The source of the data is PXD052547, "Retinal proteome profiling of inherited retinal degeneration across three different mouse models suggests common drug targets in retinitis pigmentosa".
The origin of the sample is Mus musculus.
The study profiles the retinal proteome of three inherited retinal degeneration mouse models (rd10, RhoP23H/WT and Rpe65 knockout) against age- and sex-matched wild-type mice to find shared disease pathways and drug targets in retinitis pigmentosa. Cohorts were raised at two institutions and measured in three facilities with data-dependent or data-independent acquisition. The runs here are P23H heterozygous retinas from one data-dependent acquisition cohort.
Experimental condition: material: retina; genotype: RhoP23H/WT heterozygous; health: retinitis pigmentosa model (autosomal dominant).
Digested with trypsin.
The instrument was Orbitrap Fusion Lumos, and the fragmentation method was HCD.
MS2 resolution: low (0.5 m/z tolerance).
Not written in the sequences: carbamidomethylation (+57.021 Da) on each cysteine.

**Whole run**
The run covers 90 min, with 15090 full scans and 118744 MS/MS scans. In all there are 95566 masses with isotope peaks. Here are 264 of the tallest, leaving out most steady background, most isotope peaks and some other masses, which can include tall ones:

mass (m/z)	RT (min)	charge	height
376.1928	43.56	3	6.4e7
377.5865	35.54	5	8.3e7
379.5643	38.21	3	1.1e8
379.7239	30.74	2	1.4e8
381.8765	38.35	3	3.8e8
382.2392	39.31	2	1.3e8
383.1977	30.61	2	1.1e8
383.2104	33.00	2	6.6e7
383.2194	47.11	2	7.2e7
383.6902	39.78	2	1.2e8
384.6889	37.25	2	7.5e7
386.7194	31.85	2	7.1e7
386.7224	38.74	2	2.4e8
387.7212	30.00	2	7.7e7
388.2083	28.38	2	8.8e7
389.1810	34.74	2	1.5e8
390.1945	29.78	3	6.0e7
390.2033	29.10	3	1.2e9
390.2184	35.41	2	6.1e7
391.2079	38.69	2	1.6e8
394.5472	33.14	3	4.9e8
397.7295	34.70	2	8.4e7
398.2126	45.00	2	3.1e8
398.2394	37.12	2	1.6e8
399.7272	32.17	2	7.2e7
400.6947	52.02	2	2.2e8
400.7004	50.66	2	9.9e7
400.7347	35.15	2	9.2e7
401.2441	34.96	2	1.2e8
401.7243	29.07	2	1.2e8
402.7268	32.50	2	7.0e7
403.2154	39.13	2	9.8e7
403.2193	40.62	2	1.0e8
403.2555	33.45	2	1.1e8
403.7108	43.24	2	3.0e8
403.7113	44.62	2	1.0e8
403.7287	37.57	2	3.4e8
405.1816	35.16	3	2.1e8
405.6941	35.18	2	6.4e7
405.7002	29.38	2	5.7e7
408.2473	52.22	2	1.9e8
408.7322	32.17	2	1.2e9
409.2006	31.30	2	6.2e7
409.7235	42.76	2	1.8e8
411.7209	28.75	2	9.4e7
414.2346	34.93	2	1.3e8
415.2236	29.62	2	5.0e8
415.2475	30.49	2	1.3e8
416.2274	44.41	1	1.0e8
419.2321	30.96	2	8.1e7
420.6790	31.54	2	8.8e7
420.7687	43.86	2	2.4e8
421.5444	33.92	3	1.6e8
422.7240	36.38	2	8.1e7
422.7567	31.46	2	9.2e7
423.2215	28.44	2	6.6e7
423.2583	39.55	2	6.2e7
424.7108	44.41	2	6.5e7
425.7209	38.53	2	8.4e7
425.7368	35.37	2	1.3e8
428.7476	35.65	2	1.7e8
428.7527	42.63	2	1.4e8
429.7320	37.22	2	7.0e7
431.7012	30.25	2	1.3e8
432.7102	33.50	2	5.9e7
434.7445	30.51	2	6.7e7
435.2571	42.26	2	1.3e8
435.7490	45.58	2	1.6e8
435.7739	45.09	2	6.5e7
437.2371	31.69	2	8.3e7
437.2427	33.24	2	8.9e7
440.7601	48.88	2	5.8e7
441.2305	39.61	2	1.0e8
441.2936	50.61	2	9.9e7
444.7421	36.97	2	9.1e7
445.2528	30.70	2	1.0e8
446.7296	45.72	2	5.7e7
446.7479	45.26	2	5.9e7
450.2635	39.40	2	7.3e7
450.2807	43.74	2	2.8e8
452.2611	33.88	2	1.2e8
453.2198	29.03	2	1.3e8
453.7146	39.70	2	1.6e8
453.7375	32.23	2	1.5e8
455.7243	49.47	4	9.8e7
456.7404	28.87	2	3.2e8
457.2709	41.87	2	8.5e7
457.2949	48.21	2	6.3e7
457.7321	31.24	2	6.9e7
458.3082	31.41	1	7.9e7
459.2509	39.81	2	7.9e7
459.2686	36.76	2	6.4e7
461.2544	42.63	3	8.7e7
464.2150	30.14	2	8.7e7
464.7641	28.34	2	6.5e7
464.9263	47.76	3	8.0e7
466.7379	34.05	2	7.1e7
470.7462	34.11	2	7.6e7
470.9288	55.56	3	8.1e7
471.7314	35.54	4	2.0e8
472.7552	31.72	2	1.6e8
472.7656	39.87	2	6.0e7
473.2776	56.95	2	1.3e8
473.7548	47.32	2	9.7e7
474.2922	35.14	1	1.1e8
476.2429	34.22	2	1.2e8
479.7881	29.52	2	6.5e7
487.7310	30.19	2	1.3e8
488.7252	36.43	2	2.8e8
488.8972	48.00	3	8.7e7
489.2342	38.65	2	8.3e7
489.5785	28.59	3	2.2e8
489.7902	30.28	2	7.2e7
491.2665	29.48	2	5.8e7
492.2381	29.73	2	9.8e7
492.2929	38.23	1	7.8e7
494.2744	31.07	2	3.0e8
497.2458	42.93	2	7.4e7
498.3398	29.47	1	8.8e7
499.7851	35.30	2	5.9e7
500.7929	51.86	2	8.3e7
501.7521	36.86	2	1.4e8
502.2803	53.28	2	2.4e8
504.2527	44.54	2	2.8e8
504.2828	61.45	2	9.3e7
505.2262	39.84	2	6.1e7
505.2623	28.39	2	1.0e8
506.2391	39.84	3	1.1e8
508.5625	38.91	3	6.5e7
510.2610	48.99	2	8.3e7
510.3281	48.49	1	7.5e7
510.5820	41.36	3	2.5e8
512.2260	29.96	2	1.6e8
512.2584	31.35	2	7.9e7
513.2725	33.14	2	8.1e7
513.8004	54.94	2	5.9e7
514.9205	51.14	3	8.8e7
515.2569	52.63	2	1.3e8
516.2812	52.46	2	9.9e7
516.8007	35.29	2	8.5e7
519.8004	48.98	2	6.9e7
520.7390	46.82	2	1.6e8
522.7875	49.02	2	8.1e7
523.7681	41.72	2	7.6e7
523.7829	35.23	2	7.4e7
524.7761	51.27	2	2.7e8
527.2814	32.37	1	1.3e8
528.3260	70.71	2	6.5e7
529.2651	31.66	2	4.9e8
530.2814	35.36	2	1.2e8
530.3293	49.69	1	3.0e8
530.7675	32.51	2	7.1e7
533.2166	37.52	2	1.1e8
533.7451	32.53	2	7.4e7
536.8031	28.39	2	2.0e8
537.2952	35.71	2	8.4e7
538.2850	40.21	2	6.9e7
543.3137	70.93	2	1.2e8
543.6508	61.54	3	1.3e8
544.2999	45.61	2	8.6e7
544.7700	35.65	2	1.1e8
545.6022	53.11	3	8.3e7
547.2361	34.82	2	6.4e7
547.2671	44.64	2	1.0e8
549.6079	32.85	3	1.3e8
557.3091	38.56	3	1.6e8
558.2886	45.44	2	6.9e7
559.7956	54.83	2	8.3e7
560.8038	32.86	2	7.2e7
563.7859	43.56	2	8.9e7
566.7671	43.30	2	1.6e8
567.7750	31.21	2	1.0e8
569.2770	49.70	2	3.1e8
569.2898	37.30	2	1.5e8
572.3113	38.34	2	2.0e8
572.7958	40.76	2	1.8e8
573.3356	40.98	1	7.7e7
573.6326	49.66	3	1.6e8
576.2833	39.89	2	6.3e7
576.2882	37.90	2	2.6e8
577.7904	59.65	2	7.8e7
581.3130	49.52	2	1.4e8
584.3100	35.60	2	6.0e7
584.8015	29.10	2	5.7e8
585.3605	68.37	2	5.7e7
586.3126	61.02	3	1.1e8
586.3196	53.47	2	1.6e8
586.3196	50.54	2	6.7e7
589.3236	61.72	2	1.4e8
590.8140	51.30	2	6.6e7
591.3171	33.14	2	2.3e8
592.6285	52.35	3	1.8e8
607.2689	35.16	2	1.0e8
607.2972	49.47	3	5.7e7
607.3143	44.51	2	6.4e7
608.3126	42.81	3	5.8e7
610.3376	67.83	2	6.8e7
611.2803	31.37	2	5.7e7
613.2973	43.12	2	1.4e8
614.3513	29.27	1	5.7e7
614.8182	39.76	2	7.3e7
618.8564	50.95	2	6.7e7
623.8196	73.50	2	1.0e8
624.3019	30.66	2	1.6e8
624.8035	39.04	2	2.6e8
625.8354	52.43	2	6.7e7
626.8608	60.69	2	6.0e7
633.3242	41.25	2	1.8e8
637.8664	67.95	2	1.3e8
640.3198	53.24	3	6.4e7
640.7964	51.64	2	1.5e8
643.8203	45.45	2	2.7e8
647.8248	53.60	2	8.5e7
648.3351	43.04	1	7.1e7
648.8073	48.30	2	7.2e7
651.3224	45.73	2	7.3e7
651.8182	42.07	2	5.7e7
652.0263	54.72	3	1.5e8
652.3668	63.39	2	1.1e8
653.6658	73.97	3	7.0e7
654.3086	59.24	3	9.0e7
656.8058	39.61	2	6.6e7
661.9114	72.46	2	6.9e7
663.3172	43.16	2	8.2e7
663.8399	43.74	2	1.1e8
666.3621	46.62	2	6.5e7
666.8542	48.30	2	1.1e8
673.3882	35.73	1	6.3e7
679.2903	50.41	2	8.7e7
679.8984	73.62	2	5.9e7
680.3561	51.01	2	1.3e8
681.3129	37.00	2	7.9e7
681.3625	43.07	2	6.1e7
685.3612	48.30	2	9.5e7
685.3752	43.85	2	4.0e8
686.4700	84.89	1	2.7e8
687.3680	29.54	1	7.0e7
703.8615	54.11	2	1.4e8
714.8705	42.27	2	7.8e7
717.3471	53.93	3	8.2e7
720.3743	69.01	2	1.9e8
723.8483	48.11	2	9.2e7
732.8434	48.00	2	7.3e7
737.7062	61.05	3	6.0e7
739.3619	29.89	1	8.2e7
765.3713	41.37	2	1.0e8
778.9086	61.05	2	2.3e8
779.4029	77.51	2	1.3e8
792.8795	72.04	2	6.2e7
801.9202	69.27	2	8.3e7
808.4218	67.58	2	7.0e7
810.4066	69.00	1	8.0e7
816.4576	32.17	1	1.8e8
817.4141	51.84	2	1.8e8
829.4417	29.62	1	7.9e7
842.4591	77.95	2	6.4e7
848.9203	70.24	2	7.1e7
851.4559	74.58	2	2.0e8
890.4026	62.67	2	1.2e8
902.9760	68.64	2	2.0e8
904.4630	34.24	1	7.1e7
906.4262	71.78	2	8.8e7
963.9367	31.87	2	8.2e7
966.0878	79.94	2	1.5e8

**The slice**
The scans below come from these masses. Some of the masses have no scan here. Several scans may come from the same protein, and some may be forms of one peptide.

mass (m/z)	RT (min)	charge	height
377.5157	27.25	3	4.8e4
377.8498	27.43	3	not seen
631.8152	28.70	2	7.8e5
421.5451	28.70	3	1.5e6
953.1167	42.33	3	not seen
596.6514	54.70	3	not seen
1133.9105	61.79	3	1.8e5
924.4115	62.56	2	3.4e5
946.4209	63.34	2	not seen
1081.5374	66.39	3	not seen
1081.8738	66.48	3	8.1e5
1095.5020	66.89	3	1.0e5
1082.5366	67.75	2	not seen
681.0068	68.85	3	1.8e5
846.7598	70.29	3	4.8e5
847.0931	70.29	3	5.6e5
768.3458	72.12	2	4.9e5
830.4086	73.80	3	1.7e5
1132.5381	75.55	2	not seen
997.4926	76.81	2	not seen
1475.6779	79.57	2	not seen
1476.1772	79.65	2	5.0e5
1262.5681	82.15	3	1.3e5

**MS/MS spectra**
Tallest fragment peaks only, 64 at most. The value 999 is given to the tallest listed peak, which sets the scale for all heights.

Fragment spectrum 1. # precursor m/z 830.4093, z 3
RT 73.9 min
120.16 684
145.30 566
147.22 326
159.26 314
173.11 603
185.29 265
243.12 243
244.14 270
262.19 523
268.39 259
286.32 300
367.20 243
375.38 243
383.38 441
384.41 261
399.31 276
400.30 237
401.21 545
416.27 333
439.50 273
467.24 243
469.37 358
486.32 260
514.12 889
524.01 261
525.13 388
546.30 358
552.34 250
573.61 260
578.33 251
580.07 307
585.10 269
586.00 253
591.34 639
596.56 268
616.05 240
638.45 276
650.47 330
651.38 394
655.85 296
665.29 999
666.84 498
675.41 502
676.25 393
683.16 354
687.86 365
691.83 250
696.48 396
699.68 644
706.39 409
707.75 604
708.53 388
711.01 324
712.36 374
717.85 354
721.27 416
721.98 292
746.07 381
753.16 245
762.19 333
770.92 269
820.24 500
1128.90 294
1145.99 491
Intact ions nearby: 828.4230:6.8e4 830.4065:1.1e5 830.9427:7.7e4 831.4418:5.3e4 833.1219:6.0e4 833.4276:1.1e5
Call: TADQTSLHLVDFLVQNCGNLDK at M+1
Estimated confidence: strong
Source protein: Arf-GAP with SH3 domain, ANK repeat and PH domain-containing protein 1 (Asap1, Q9QWY8)
Peaks accounted for: y1 147.22, y2 262.19, y3 375.38, y5 546.30, y6 706.39, y7 820.24, y18^3 691.83, b2 173.11, b4 416.27, b11^2 591.34, b12^2 665.29, b13^2 721.27, b14^2 770.92, y2-18 244.14, b4-17 399.31, b12-18^2 655.85, immonium F 120.16

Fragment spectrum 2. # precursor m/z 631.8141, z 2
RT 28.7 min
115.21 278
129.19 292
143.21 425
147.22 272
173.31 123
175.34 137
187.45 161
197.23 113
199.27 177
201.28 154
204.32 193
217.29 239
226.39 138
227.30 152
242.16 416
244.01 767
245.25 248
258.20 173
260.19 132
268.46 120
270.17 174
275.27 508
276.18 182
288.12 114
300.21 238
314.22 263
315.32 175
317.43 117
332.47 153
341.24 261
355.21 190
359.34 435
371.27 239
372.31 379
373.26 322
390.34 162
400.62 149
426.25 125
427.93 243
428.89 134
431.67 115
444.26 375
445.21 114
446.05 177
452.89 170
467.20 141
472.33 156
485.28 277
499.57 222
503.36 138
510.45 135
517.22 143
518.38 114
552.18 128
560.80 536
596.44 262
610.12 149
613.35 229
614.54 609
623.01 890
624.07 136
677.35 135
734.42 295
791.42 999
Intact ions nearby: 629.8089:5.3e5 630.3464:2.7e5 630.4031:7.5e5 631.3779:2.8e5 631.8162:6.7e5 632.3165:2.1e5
Call: AATDLGGSAEDKK
Estimated confidence: very strong
Source protein: Cone cGMP-specific 3',5'-cyclic phosphodiesterase subunit alpha' (Pde6c, Q91ZQ1)
Peaks accounted for: y1 147.22, y2 275.27, y3 390.34, y6 677.35, y7 734.42, y8 791.42, y9^2 452.89, y10^2 510.45, y11^2 560.80, y12^2 596.44, b2 143.21, b3 244.01, b4 359.34, b5 472.33, y1-18 129.19, y2-17 258.20, b4-18 341.24, a2 115.21, precursor-18^2 623.01

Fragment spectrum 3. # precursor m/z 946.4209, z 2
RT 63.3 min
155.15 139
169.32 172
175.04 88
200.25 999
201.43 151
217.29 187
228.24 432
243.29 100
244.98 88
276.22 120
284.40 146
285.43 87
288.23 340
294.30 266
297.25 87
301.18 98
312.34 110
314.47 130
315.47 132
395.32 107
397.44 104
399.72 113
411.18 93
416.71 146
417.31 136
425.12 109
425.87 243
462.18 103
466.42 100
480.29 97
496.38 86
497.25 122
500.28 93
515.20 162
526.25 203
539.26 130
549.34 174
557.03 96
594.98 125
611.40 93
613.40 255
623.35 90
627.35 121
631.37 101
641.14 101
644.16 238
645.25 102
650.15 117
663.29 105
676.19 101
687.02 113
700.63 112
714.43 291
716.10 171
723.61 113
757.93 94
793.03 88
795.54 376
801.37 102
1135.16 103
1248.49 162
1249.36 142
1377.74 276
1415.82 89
Call: NISEAELEEYTSTMM(+15.99)K
Estimated confidence: strong
Could also be: NISEAELEEYTSTM(+15.99)MK [very weak]
Source protein: Secretagogin (Scgn, Q91WD9)
Peaks accounted for under the best match: y2 294.30, y3 425.12, y4 526.25, y5 613.40, y6 714.43, y10 1248.49, y11 1377.74, b2 228.24, b3 315.47, b5 515.20, b6 644.16, y2-18 276.22, b3-18 297.25, b5-18 497.25, b6-17 627.35, a2 200.25, b6+i 645.25, y10+i 1249.36

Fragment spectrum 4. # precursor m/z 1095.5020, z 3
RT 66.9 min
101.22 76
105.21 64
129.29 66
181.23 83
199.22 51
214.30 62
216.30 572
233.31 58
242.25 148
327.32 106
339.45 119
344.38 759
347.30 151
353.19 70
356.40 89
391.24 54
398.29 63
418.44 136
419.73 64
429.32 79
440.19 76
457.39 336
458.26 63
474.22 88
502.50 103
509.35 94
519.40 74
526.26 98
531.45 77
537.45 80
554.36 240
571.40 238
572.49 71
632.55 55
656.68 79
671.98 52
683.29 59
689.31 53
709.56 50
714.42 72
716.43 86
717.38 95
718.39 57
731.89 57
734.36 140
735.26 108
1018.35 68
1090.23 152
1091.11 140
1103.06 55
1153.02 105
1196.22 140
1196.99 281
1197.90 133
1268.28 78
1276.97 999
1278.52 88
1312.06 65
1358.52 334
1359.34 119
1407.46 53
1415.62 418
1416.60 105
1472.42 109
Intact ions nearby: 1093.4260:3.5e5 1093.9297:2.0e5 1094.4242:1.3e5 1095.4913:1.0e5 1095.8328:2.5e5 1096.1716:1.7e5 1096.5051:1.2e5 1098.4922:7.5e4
Call: SQQLNYCSTCAEIMATDGLHENETLASLK
Estimated confidence: strong
Source protein: Guanine nucleotide-binding protein subunit beta-5 (Gnb5, P62881)
Peaks accounted for: y3 347.30, y4 418.44, y5 531.45, y6 632.55, y12 1312.06, y12^2 656.68, y21^2 1153.02, y22^2 1196.22, b2 216.30, b3 344.38, b4 457.39, b5 571.40, b6 734.36, y1-18 129.29, y2-18 242.25, b2-17 199.22, b3-17 327.32, b5-17 554.36, b6-18 716.43, b6-17 717.38, b21-18^2 or b21-17^2 1196.99, b4+i 458.26, b5+i 572.49, b6-17+i 718.39

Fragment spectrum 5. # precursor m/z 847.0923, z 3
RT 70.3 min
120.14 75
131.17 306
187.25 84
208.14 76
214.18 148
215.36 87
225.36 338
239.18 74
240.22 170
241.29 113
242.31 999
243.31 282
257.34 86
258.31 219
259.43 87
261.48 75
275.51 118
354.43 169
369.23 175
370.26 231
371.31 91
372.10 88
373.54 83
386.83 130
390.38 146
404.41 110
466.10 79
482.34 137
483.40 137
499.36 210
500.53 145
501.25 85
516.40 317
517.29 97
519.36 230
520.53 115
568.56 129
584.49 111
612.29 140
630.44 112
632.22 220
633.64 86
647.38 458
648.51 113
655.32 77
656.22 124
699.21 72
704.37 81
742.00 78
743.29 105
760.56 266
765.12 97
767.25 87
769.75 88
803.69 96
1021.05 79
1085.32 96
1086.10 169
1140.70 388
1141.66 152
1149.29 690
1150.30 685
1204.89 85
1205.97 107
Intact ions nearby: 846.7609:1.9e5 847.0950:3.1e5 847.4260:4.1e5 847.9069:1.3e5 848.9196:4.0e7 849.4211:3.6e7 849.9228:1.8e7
Call: LQQELEFLEVQEEYIKDEQK at M+1
Estimated confidence: strong
Source protein: 26S proteasome regulatory subunit 6B (Psmc4, P54775)
Peaks accounted for: y3 404.41, y4 519.36, y5 647.38, y6 760.56, y10^2 655.32, y12^2 769.75, y17^2 1085.32, y18^2 1149.29, b2 242.31, b3 370.26, b4 499.36, b5 612.29, y2-18 257.34, y5-17 630.44, b4-17 482.34, a2 214.18, immonium F 120.14, y5+i 648.51

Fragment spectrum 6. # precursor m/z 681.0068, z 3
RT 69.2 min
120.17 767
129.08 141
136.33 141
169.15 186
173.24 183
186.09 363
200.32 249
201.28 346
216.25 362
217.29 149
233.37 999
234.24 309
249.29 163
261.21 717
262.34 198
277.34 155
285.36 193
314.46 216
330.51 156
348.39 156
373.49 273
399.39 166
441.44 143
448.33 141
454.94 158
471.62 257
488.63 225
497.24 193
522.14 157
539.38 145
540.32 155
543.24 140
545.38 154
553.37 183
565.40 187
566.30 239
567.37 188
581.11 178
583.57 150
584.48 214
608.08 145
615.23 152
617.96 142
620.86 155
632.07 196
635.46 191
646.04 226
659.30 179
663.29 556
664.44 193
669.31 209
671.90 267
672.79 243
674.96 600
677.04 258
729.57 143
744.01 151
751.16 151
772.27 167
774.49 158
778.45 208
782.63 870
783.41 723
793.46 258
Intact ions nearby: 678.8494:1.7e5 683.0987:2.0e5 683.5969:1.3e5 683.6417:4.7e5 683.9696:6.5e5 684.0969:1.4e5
Call: no confident match

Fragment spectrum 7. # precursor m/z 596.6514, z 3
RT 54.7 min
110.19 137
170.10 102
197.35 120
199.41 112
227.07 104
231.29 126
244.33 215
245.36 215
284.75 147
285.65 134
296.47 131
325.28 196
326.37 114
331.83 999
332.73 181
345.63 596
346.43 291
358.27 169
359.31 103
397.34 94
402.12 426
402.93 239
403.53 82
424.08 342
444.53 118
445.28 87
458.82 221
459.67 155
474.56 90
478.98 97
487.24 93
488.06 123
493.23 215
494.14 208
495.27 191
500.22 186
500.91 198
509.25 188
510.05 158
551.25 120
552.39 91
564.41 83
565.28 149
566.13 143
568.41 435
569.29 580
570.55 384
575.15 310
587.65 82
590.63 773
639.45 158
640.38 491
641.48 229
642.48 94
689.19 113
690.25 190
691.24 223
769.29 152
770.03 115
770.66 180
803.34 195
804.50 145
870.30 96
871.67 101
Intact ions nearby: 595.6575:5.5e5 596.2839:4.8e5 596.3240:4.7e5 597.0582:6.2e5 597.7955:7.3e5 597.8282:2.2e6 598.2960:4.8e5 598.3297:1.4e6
Call: WRSIFNLGRSGHETK
Estimated confidence: strong
Source protein: Rho GTPase-activating protein 30 (Arhgap30, Q640N3)
Peaks accounted for: b5 690.25, b5^2 345.63, b8^2 488.06, a3 402.12, precursor-18^3 590.63, immonium H 110.19

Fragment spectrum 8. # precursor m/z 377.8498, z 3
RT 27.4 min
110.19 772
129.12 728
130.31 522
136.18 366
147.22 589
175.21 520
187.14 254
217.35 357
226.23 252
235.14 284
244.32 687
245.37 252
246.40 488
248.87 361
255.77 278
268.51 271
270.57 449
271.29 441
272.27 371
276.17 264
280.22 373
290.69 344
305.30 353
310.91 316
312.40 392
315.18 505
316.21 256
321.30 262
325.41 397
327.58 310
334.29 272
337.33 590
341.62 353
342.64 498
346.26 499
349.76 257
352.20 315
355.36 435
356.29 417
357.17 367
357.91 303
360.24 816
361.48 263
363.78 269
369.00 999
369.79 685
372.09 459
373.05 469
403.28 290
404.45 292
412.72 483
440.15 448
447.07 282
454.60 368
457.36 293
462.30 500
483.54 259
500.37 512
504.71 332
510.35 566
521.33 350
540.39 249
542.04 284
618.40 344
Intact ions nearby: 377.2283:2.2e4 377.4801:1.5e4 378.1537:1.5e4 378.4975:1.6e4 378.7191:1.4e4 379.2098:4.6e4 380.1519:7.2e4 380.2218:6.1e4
Call: KAAADDGEEPK at M+1
Estimated confidence: very strong
Source protein: DNA repair nuclease/redox regulator APEX1 (Apex1, P28352)
Peaks accounted for: y1 147.22, y2 244.32, y5^2 280.22, b3 271.29, b5 457.36, b7^2 315.18, y2-18 226.23

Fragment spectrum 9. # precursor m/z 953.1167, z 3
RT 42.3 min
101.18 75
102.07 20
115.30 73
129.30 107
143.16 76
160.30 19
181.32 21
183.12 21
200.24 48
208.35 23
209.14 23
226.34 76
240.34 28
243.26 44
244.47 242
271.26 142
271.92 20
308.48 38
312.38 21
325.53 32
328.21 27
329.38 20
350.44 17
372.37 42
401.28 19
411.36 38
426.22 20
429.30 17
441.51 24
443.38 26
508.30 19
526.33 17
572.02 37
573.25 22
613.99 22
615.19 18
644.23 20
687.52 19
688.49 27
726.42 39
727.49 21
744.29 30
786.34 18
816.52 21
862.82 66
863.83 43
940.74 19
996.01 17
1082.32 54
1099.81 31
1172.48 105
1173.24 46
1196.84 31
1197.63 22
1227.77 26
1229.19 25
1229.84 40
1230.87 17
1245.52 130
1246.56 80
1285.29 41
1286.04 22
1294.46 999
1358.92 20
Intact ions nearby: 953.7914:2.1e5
Call: AAQPPTETAESSQ(+0.98)AEEEKDAVDEAKPK
Estimated confidence: moderate
Could also be: AAQPPTETAESSQAEEEKDAVDEAKPK at M+1 [very weak]
Source protein: Neuromodulin (Gap43, P06837)
Peaks accounted for under the best match: y2 244.47, y3 372.37, y4 443.38, y11 1229.84, y12 1358.92, y20^2 1082.32, y23^2 1245.52, y24^2 1294.46, b2 143.16, b3 271.26, y1-18 129.30, y2-18 226.34, a2 115.30, a3 243.26, y11+i 1230.87

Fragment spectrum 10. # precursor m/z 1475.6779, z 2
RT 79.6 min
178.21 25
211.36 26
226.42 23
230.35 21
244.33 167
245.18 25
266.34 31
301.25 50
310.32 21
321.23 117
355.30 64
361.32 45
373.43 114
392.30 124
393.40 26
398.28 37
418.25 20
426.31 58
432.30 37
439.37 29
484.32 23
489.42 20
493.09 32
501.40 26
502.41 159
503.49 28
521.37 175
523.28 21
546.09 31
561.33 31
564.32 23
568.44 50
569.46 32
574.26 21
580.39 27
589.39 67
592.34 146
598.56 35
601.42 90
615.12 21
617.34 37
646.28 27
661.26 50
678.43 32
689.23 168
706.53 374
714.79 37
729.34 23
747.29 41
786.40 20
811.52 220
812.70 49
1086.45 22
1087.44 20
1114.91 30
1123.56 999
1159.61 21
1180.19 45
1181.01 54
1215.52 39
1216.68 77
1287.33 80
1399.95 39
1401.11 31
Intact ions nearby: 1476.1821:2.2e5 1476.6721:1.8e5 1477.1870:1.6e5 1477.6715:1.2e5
Call: CCAEANPPACYGTVLAEFQPLVEEPK
Estimated confidence: very strong
Source protein: Albumin (Alb, P07724)
Peaks accounted for: y2 244.33, y3 373.43, y4 502.41, y5 601.42, y7 811.52, y12 1399.95, y20^2 1123.56, y21^2 1180.19, b2 321.23, b3 392.30, b4 521.37, b5 592.34, b6 706.53, y3-18 355.30, y4-18 484.32, b5-18 574.26, b6-17 689.23, b7-17 786.40, a5 564.32, a6 678.43, b3+i 393.40, y4+i 503.49, y7+i 812.70, y12+i 1401.11

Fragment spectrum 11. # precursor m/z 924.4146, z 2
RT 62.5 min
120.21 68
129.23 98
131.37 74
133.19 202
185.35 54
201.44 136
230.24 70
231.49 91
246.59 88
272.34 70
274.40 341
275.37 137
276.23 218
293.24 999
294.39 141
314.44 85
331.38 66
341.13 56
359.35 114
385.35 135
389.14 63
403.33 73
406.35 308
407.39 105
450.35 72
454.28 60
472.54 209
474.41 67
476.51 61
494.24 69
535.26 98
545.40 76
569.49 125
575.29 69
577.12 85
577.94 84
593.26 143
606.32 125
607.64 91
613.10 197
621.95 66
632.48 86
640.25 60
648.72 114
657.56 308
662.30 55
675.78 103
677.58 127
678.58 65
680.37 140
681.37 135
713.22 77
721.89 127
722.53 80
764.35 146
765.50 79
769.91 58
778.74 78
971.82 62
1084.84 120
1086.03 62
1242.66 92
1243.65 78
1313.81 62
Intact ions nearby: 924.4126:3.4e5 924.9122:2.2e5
Call: KYDADSSGFISAAELCN
Estimated confidence: very strong
Source protein: Secretagogin (Scgn, Q91WD9)
Peaks accounted for: y1 133.19, y2 293.24, y3 406.35, y4 535.26, y5 606.32, y6 677.58, y7 764.35, b5 593.26, b6 680.37, b10 1084.84, b12 1242.66, b12^2 621.95, b13 1313.81, b13^2 657.56, y2-17 276.23, b2-18 274.40, b5-18 575.29, b6-18 662.30, a4 450.35, immonium F 120.21, y6+i 678.58, y7+i 765.50, b10+i 1086.03, b12+i 1243.65

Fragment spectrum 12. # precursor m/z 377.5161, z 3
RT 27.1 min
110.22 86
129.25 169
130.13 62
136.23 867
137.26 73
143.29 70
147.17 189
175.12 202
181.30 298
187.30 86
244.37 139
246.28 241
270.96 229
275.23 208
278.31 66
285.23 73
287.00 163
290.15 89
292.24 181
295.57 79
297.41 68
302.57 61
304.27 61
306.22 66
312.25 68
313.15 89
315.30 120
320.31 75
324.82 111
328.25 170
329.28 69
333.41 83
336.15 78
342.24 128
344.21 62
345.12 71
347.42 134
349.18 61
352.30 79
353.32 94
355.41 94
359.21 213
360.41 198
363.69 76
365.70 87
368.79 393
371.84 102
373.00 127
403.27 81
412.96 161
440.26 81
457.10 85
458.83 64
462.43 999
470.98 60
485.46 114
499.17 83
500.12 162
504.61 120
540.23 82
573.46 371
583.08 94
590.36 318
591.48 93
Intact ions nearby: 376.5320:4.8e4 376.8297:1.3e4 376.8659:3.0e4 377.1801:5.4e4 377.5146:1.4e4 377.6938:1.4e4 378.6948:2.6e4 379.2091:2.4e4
Call: KAAADDGEEPK
Estimated confidence: very strong
Source protein: DNA repair nuclease/redox regulator APEX1 (Apex1, P28352)
Peaks accounted for: y1 147.17, y2 244.37, b3^2 136.23, b4 342.24, b6^2 287.00, b7^2 315.30

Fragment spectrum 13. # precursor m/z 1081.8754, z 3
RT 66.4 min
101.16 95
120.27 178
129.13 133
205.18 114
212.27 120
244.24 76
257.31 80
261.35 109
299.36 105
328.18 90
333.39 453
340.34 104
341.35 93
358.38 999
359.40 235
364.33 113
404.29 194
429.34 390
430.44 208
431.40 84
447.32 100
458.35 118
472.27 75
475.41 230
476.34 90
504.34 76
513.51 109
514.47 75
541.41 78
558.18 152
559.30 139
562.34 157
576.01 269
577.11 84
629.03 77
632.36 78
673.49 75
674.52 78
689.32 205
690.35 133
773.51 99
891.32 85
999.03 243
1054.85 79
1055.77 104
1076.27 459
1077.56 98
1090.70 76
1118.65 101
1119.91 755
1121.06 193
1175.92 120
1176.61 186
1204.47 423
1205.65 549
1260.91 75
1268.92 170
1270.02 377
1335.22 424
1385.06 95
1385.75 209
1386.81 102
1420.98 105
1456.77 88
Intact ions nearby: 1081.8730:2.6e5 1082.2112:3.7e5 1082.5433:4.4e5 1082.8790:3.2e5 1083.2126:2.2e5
Call: FGQAATMEGIGAIGGTPPAFN(+0.98)RPAPGAEFAPNK
Estimated confidence: weak
Could also be: FGQAATMEGIGAIGGTPPAFNRPAPGAEFAPN(+0.98)K [very weak]
Source protein: Non-POU domain-containing octamer-binding protein (Nono, Q99K48), if the peptide is right
Peaks accounted for under the best match: y2 261.35, y3 358.38, y4 429.34, y20^2 999.03, y21^2 1055.77, y23^2 1119.91, y25^2 1204.47, y29^2 1420.98, b2 205.18, b3 333.39, b4 404.29, b5 475.41, y1-18 129.13, y2-17 244.24, y3-18 340.34, b5-17 458.35, b7-18 689.32, a5 or b9^2 447.32, precursor-18^3 1076.27, immonium F 120.27, y3+i 359.40, b5+i 476.34

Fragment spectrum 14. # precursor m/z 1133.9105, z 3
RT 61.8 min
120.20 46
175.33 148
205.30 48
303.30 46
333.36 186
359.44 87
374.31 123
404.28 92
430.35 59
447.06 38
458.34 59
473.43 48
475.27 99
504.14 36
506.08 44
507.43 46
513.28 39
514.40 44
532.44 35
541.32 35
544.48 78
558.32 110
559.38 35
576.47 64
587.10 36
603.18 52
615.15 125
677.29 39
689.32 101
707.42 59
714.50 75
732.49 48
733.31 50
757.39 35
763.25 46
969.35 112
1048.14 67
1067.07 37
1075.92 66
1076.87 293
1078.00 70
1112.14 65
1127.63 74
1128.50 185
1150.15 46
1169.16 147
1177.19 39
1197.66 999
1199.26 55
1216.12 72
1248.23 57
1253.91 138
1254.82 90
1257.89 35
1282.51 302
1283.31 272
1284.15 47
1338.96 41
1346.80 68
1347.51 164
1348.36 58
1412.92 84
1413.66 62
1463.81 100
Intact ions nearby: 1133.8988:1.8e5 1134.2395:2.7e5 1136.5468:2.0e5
Call: FGQAATMEGIGAIGGTPPAFNRPAPGAEFAPNKR at M+1
Estimated confidence: strong
Source protein: Non-POU domain-containing octamer-binding protein (Nono, Q99K48)
Peaks accounted for: y1 175.33, y2 303.30, y4 514.40, y6 732.49, y14^2 763.25, y18^2 969.35, y20^2 1048.14, y21^2 1076.87, y25^2 1253.91, y26^2 1282.51, y27^2 1346.80, b2 205.30, b3 333.36, b4 404.28, b5 475.27, b6 576.47, b7 707.42, y6-18 714.50, b5-17 458.34, b6-18 558.32, b7-18 689.32

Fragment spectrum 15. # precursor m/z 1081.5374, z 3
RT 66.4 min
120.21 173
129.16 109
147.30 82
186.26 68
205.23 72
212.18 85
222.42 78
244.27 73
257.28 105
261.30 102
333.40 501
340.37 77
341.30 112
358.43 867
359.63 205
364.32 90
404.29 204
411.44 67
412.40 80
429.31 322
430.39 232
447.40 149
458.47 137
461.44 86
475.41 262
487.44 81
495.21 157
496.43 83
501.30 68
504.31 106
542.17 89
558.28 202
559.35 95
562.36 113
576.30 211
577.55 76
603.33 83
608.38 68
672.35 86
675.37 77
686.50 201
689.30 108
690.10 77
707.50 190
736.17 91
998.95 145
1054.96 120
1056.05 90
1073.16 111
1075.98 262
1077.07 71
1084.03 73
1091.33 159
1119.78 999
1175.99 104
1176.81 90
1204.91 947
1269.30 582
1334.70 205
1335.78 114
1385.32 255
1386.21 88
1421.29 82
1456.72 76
Call: FGQAATMEGIGAIGGTPPAFNRPAPGAEFAPNK
Estimated confidence: very strong
Source protein: Non-POU domain-containing octamer-binding protein (Nono, Q99K48)
Peaks accounted for: y1 147.30, y2 261.30, y3 358.43, y4 429.31, y10^2 501.30, y16^3 562.36, y20^2 998.95, y24^2 1175.99, b2 205.23, b3 333.40, b4 404.29, b5 475.41, b7 707.50, b22^2 1073.16, y1-18 129.16, y2-17 244.27, y3-18 340.37, y3-17 341.30, y4-18 411.44, y4-17 412.40, b5-17 458.47, b7-18 689.30, a5 or b9^2 447.40, b6-18 or y5-18 558.28, b6 or y5 576.30, precursor-18^3 1075.98, immonium F 120.21

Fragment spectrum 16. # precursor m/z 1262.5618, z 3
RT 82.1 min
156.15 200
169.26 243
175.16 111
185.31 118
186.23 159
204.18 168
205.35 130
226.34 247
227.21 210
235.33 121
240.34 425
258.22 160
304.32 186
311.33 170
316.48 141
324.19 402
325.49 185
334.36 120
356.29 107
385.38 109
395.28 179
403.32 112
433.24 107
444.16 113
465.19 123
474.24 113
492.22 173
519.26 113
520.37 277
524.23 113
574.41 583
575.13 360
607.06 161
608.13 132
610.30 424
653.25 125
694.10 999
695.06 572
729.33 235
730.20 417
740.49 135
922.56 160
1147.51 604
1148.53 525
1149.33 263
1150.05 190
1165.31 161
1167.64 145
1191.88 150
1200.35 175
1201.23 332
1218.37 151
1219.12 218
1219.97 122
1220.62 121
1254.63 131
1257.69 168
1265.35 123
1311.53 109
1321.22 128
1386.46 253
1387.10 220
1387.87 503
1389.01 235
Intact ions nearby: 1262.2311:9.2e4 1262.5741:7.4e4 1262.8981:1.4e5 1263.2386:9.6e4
Call: DASSYLMMEHVSGALSDLSFGEAPAAPQPSMSSEER at M+1
Estimated confidence: moderate
Could also be: DASSYLMMEHVSGALSDLSFGEAPAAPQ(+0.98)PSMSSEER [very weak]
Source protein: Glycogenin-1 (Gyg1, Q9R062), if the peptide is right
Peaks accounted for under the best match: y1 175.16, y2 304.32, y3 433.24, y4 520.37, y8 922.56, y10 1147.51, y10^2 574.41, y13^2 694.10, b5 524.23, b2-18 169.26, b14^2 or a7 740.49, y10+i 1148.53

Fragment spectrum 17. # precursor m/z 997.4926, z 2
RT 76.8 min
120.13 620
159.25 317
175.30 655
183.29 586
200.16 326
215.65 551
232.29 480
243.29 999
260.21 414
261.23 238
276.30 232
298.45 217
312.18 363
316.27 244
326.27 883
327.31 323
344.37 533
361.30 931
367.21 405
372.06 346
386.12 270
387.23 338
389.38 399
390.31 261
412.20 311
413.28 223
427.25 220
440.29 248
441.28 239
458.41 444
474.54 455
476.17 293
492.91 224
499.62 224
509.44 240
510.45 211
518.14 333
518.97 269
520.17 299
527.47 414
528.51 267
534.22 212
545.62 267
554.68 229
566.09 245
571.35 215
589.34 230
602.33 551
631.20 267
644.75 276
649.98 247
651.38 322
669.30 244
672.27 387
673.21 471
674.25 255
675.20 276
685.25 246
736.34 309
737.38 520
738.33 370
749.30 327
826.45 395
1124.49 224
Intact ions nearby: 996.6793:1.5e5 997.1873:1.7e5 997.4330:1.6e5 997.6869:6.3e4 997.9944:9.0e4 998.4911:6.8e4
Call: LETPLDNSVEFM(+15.99)QIWR
Estimated confidence: very strong
Source protein: Secretagogin (Scgn, Q91WD9)
Peaks accounted for: y1 175.30, y2 361.30, y3 474.54, b2 243.29, b3 344.37, b3-18 326.27, b6-18 651.38, a3 316.27, immonium F 120.13, immonium W 159.25

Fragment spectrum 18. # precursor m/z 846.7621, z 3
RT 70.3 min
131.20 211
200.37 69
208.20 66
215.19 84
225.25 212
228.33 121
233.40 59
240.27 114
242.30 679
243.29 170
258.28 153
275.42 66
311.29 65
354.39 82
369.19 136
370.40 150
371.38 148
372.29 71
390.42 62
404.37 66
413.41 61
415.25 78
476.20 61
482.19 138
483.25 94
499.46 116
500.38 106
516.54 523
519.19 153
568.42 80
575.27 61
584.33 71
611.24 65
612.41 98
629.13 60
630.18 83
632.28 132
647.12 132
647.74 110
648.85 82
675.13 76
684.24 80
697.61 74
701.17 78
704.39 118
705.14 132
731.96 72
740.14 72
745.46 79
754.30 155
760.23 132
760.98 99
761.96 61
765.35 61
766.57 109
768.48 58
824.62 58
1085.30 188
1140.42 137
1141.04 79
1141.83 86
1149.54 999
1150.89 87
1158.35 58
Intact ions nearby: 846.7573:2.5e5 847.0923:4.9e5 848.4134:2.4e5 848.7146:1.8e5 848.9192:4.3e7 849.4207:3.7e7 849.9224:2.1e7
Call: LQQELEFLEVQEEYIKDEQK
Estimated confidence: very strong
Source protein: 26S proteasome regulatory subunit 6B (Psmc4, P54775)
Peaks accounted for: y2 275.42, y3 404.37, y4 519.19, y11^2 705.14, y17^2 1085.30, y18^2 1149.54, y18^3 766.57, b2 242.30, b3 370.40, b4 499.46, b5 612.41, y2-17 258.28, y18-18^2 1140.42, b2-17 225.25

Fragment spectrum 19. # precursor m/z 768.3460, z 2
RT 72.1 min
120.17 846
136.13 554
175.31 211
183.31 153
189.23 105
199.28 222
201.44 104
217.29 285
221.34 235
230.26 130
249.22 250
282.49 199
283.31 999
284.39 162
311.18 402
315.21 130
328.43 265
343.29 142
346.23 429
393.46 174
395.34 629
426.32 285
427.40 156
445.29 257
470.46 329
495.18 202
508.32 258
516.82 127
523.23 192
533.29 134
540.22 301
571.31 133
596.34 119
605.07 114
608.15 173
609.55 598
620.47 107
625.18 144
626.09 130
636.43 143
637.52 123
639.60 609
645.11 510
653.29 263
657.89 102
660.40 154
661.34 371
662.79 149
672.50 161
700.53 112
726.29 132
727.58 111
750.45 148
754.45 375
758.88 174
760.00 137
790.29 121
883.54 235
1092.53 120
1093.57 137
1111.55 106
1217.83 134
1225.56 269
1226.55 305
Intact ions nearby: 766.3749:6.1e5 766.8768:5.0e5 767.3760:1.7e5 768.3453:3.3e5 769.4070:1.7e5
Call: FYDNIEDMIGYR
Estimated confidence: very strong
Source protein: Sodium- and chloride-dependent GABA transporter 3 (Slc6a11, P31650)
Peaks accounted for: y1 175.31, y3 395.34, y4 508.32, y5 639.60, y6 754.45, y7 883.54, y10 1225.56, b2 311.18, b3 426.32, b4 540.22, b5 653.29, y9-18 1092.53, y9-17 1093.57, b4-17 523.23, b5-17 636.43, a2 283.31, immonium Y 136.13

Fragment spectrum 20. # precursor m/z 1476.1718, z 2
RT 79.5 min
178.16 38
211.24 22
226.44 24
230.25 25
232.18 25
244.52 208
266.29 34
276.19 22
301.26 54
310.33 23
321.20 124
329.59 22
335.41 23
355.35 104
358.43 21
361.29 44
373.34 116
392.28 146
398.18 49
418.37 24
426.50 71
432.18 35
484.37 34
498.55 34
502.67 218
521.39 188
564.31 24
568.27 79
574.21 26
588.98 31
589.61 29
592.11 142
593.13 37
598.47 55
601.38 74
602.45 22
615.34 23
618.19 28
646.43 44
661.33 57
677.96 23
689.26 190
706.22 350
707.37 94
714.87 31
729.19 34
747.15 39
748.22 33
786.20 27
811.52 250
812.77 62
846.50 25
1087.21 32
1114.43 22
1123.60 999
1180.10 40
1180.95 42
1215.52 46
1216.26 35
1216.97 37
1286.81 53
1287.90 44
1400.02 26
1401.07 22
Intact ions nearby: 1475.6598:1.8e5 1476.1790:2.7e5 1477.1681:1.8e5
Call: CCAEANPPACYGTVLAEFQPLVEEPK at M+1
Estimated confidence: weak
Could also be: CCAEANPPACYGTVLAEFQ(+0.98)PLVEEPK [very weak]
Source protein: Albumin (Alb, P07724), if the peptide is right
Peaks accounted for under the best match: y2 244.52, y3 373.34, y4 502.67, y5 601.38, y7 811.52, y11 1286.81, y12 1400.02, b2 321.20, b3 392.28, b4 521.39, b5 592.11, b6 706.22, y3-18 355.35, y4-18 484.37, b5-18 574.21, b6-17 689.26, b10-17 1114.43, a5 564.31, b5+i 593.13, y5+i 602.45, b6+i 707.37, y11+i 1287.90, y12+i 1401.07

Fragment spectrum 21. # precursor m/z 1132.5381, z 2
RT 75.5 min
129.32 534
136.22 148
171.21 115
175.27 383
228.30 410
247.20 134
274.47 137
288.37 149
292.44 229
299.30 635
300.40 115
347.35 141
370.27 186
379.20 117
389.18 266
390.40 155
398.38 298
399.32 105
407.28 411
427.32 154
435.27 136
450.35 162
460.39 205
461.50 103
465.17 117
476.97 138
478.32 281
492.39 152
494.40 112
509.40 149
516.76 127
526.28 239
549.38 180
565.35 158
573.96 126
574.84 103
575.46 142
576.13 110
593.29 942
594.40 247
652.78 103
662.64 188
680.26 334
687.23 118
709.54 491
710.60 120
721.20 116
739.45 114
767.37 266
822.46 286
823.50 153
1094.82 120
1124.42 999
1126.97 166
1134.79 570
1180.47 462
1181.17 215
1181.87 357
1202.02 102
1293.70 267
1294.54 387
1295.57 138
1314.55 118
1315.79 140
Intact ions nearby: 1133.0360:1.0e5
Relative to scan 11, the neutral mass is about 416.25 Da heavier. The peaks in common include scan 11's b5 and b6. Moved by the same mass: that scan's y1 to 549.38 (y4 here), y2 to 709.54 (y5 here), y3 to 822.46 (y6 here), y7 to 1180.47 (y10 here).
Call: KYDADSSGFISAAELCNFLR
Estimated confidence: very strong
Source protein: Secretagogin (Scgn, Q91WD9)
Peaks accounted for: y1 175.27, y2 288.37, y3 435.27, y4 549.38, y5 709.54, y6 822.46, y10 1180.47, y11 1293.70, y12^2 721.20, b3 407.28, b4 478.32, b5 593.29, b6 680.26, b7 767.37, b3-18 389.18, a3 379.20, a4 450.35, a5 565.35, a7 739.45, precursor-17^2 1124.42, immonium Y 136.22, b5+i 594.40, y5+i 710.60, y6+i 823.50

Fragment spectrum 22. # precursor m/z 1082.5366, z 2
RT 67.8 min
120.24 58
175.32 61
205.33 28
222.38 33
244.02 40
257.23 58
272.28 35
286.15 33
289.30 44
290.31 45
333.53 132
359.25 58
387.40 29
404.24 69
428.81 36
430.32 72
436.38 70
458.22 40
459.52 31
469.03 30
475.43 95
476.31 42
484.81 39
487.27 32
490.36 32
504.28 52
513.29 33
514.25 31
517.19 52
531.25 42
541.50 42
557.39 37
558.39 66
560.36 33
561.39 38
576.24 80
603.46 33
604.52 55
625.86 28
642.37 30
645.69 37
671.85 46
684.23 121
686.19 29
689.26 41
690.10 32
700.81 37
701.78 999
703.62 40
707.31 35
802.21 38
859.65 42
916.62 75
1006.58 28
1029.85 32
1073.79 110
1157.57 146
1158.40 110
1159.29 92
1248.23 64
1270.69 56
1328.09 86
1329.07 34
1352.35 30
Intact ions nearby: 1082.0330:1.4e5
Call: FGQAATMEGIGAIGGTPPAFNR at M+1
Estimated confidence: strong
Source protein: Non-POU domain-containing octamer-binding protein (Nono, Q99K48)
Peaks accounted for: y1 175.32, y2 289.30, y3 436.38, y5 604.52, y6 701.78, y8 859.65, y9 916.62, y10 1029.85, y12 1157.57, y14 1328.09, b2 205.33, b3 333.53, b4 404.24, b5 475.43, b6 576.24, b7 707.31, b10 1006.58, y2-17 272.28, y4-17 490.36, b4-17 387.40, b5-17 458.22, b6-18 558.39, b5+i 476.31, y12+i 1158.40, y14+i 1329.07

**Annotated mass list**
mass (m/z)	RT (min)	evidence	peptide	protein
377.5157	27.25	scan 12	KAAADDGEEPK	Apex1
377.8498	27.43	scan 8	KAAADDGEEPK at M+1	Apex1
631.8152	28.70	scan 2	AATDLGGSAEDKK	Pde6c
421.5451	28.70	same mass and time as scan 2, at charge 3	AATDLGGSAEDKK	Pde6c
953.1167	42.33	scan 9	AAQPPTETAESSQ(+0.98)AEEEKDAVDEAKPK (uncertain)	Gap43
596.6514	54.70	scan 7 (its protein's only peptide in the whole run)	WRSIFNLGRSGHETK	Arhgap30 (rests on one peptide)
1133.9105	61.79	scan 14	FGQAATMEGIGAIGGTPPAFNRPAPGAEFAPNKR at M+1	Nono
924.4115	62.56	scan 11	KYDADSSGFISAAELCN	Scgn
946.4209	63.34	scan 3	NISEAELEEYTSTMM(+15.99)K (site uncertain)	Scgn
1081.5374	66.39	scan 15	FGQAATMEGIGAIGGTPPAFNRPAPGAEFAPNK	Nono
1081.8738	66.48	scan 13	FGQAATMEGIGAIGGTPPAFN(+0.98)RPAPGAEFAPNK (uncertain)	Nono, if the peptide is right
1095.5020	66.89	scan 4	SQQLNYCSTCAEIMATDGLHENETLASLK	Gnb5
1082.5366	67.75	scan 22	FGQAATMEGIGAIGGTPPAFNR at M+1	Nono
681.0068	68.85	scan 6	no label	-
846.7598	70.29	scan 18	LQQELEFLEVQEEYIKDEQK	Psmc4
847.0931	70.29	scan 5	LQQELEFLEVQEEYIKDEQK at M+1	Psmc4
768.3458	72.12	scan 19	FYDNIEDMIGYR	Slc6a11
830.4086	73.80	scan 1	TADQTSLHLVDFLVQNCGNLDK at M+1	Asap1
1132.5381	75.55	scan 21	KYDADSSGFISAAELCNFLR	Scgn
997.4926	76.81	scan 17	LETPLDNSVEFM(+15.99)QIWR	Scgn
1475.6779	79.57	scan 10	CCAEANPPACYGTVLAEFQPLVEEPK	Alb
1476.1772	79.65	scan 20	CCAEANPPACYGTVLAEFQPLVEEPK at M+1 (uncertain)	Alb, if the peptide is right
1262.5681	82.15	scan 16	DASSYLMMEHVSGALSDLSFGEAPAAPQPSMSSEER at M+1 (uncertain)	Gyg1, if the peptide is right

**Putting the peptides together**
- Scans 3, 11, 17 and 21: 4 peptides of Secretagogin (Scgn, Q91WD9). These scans cover residues 100-135 and 144-159 of its 276 residues.
- Scans 14, 15 and 22: 3 peptides of Non-POU domain-containing octamer-binding protein (Nono, Q99K48). These scans cover residues 437-470 of its 473 residues. Scan 13 may belong here too.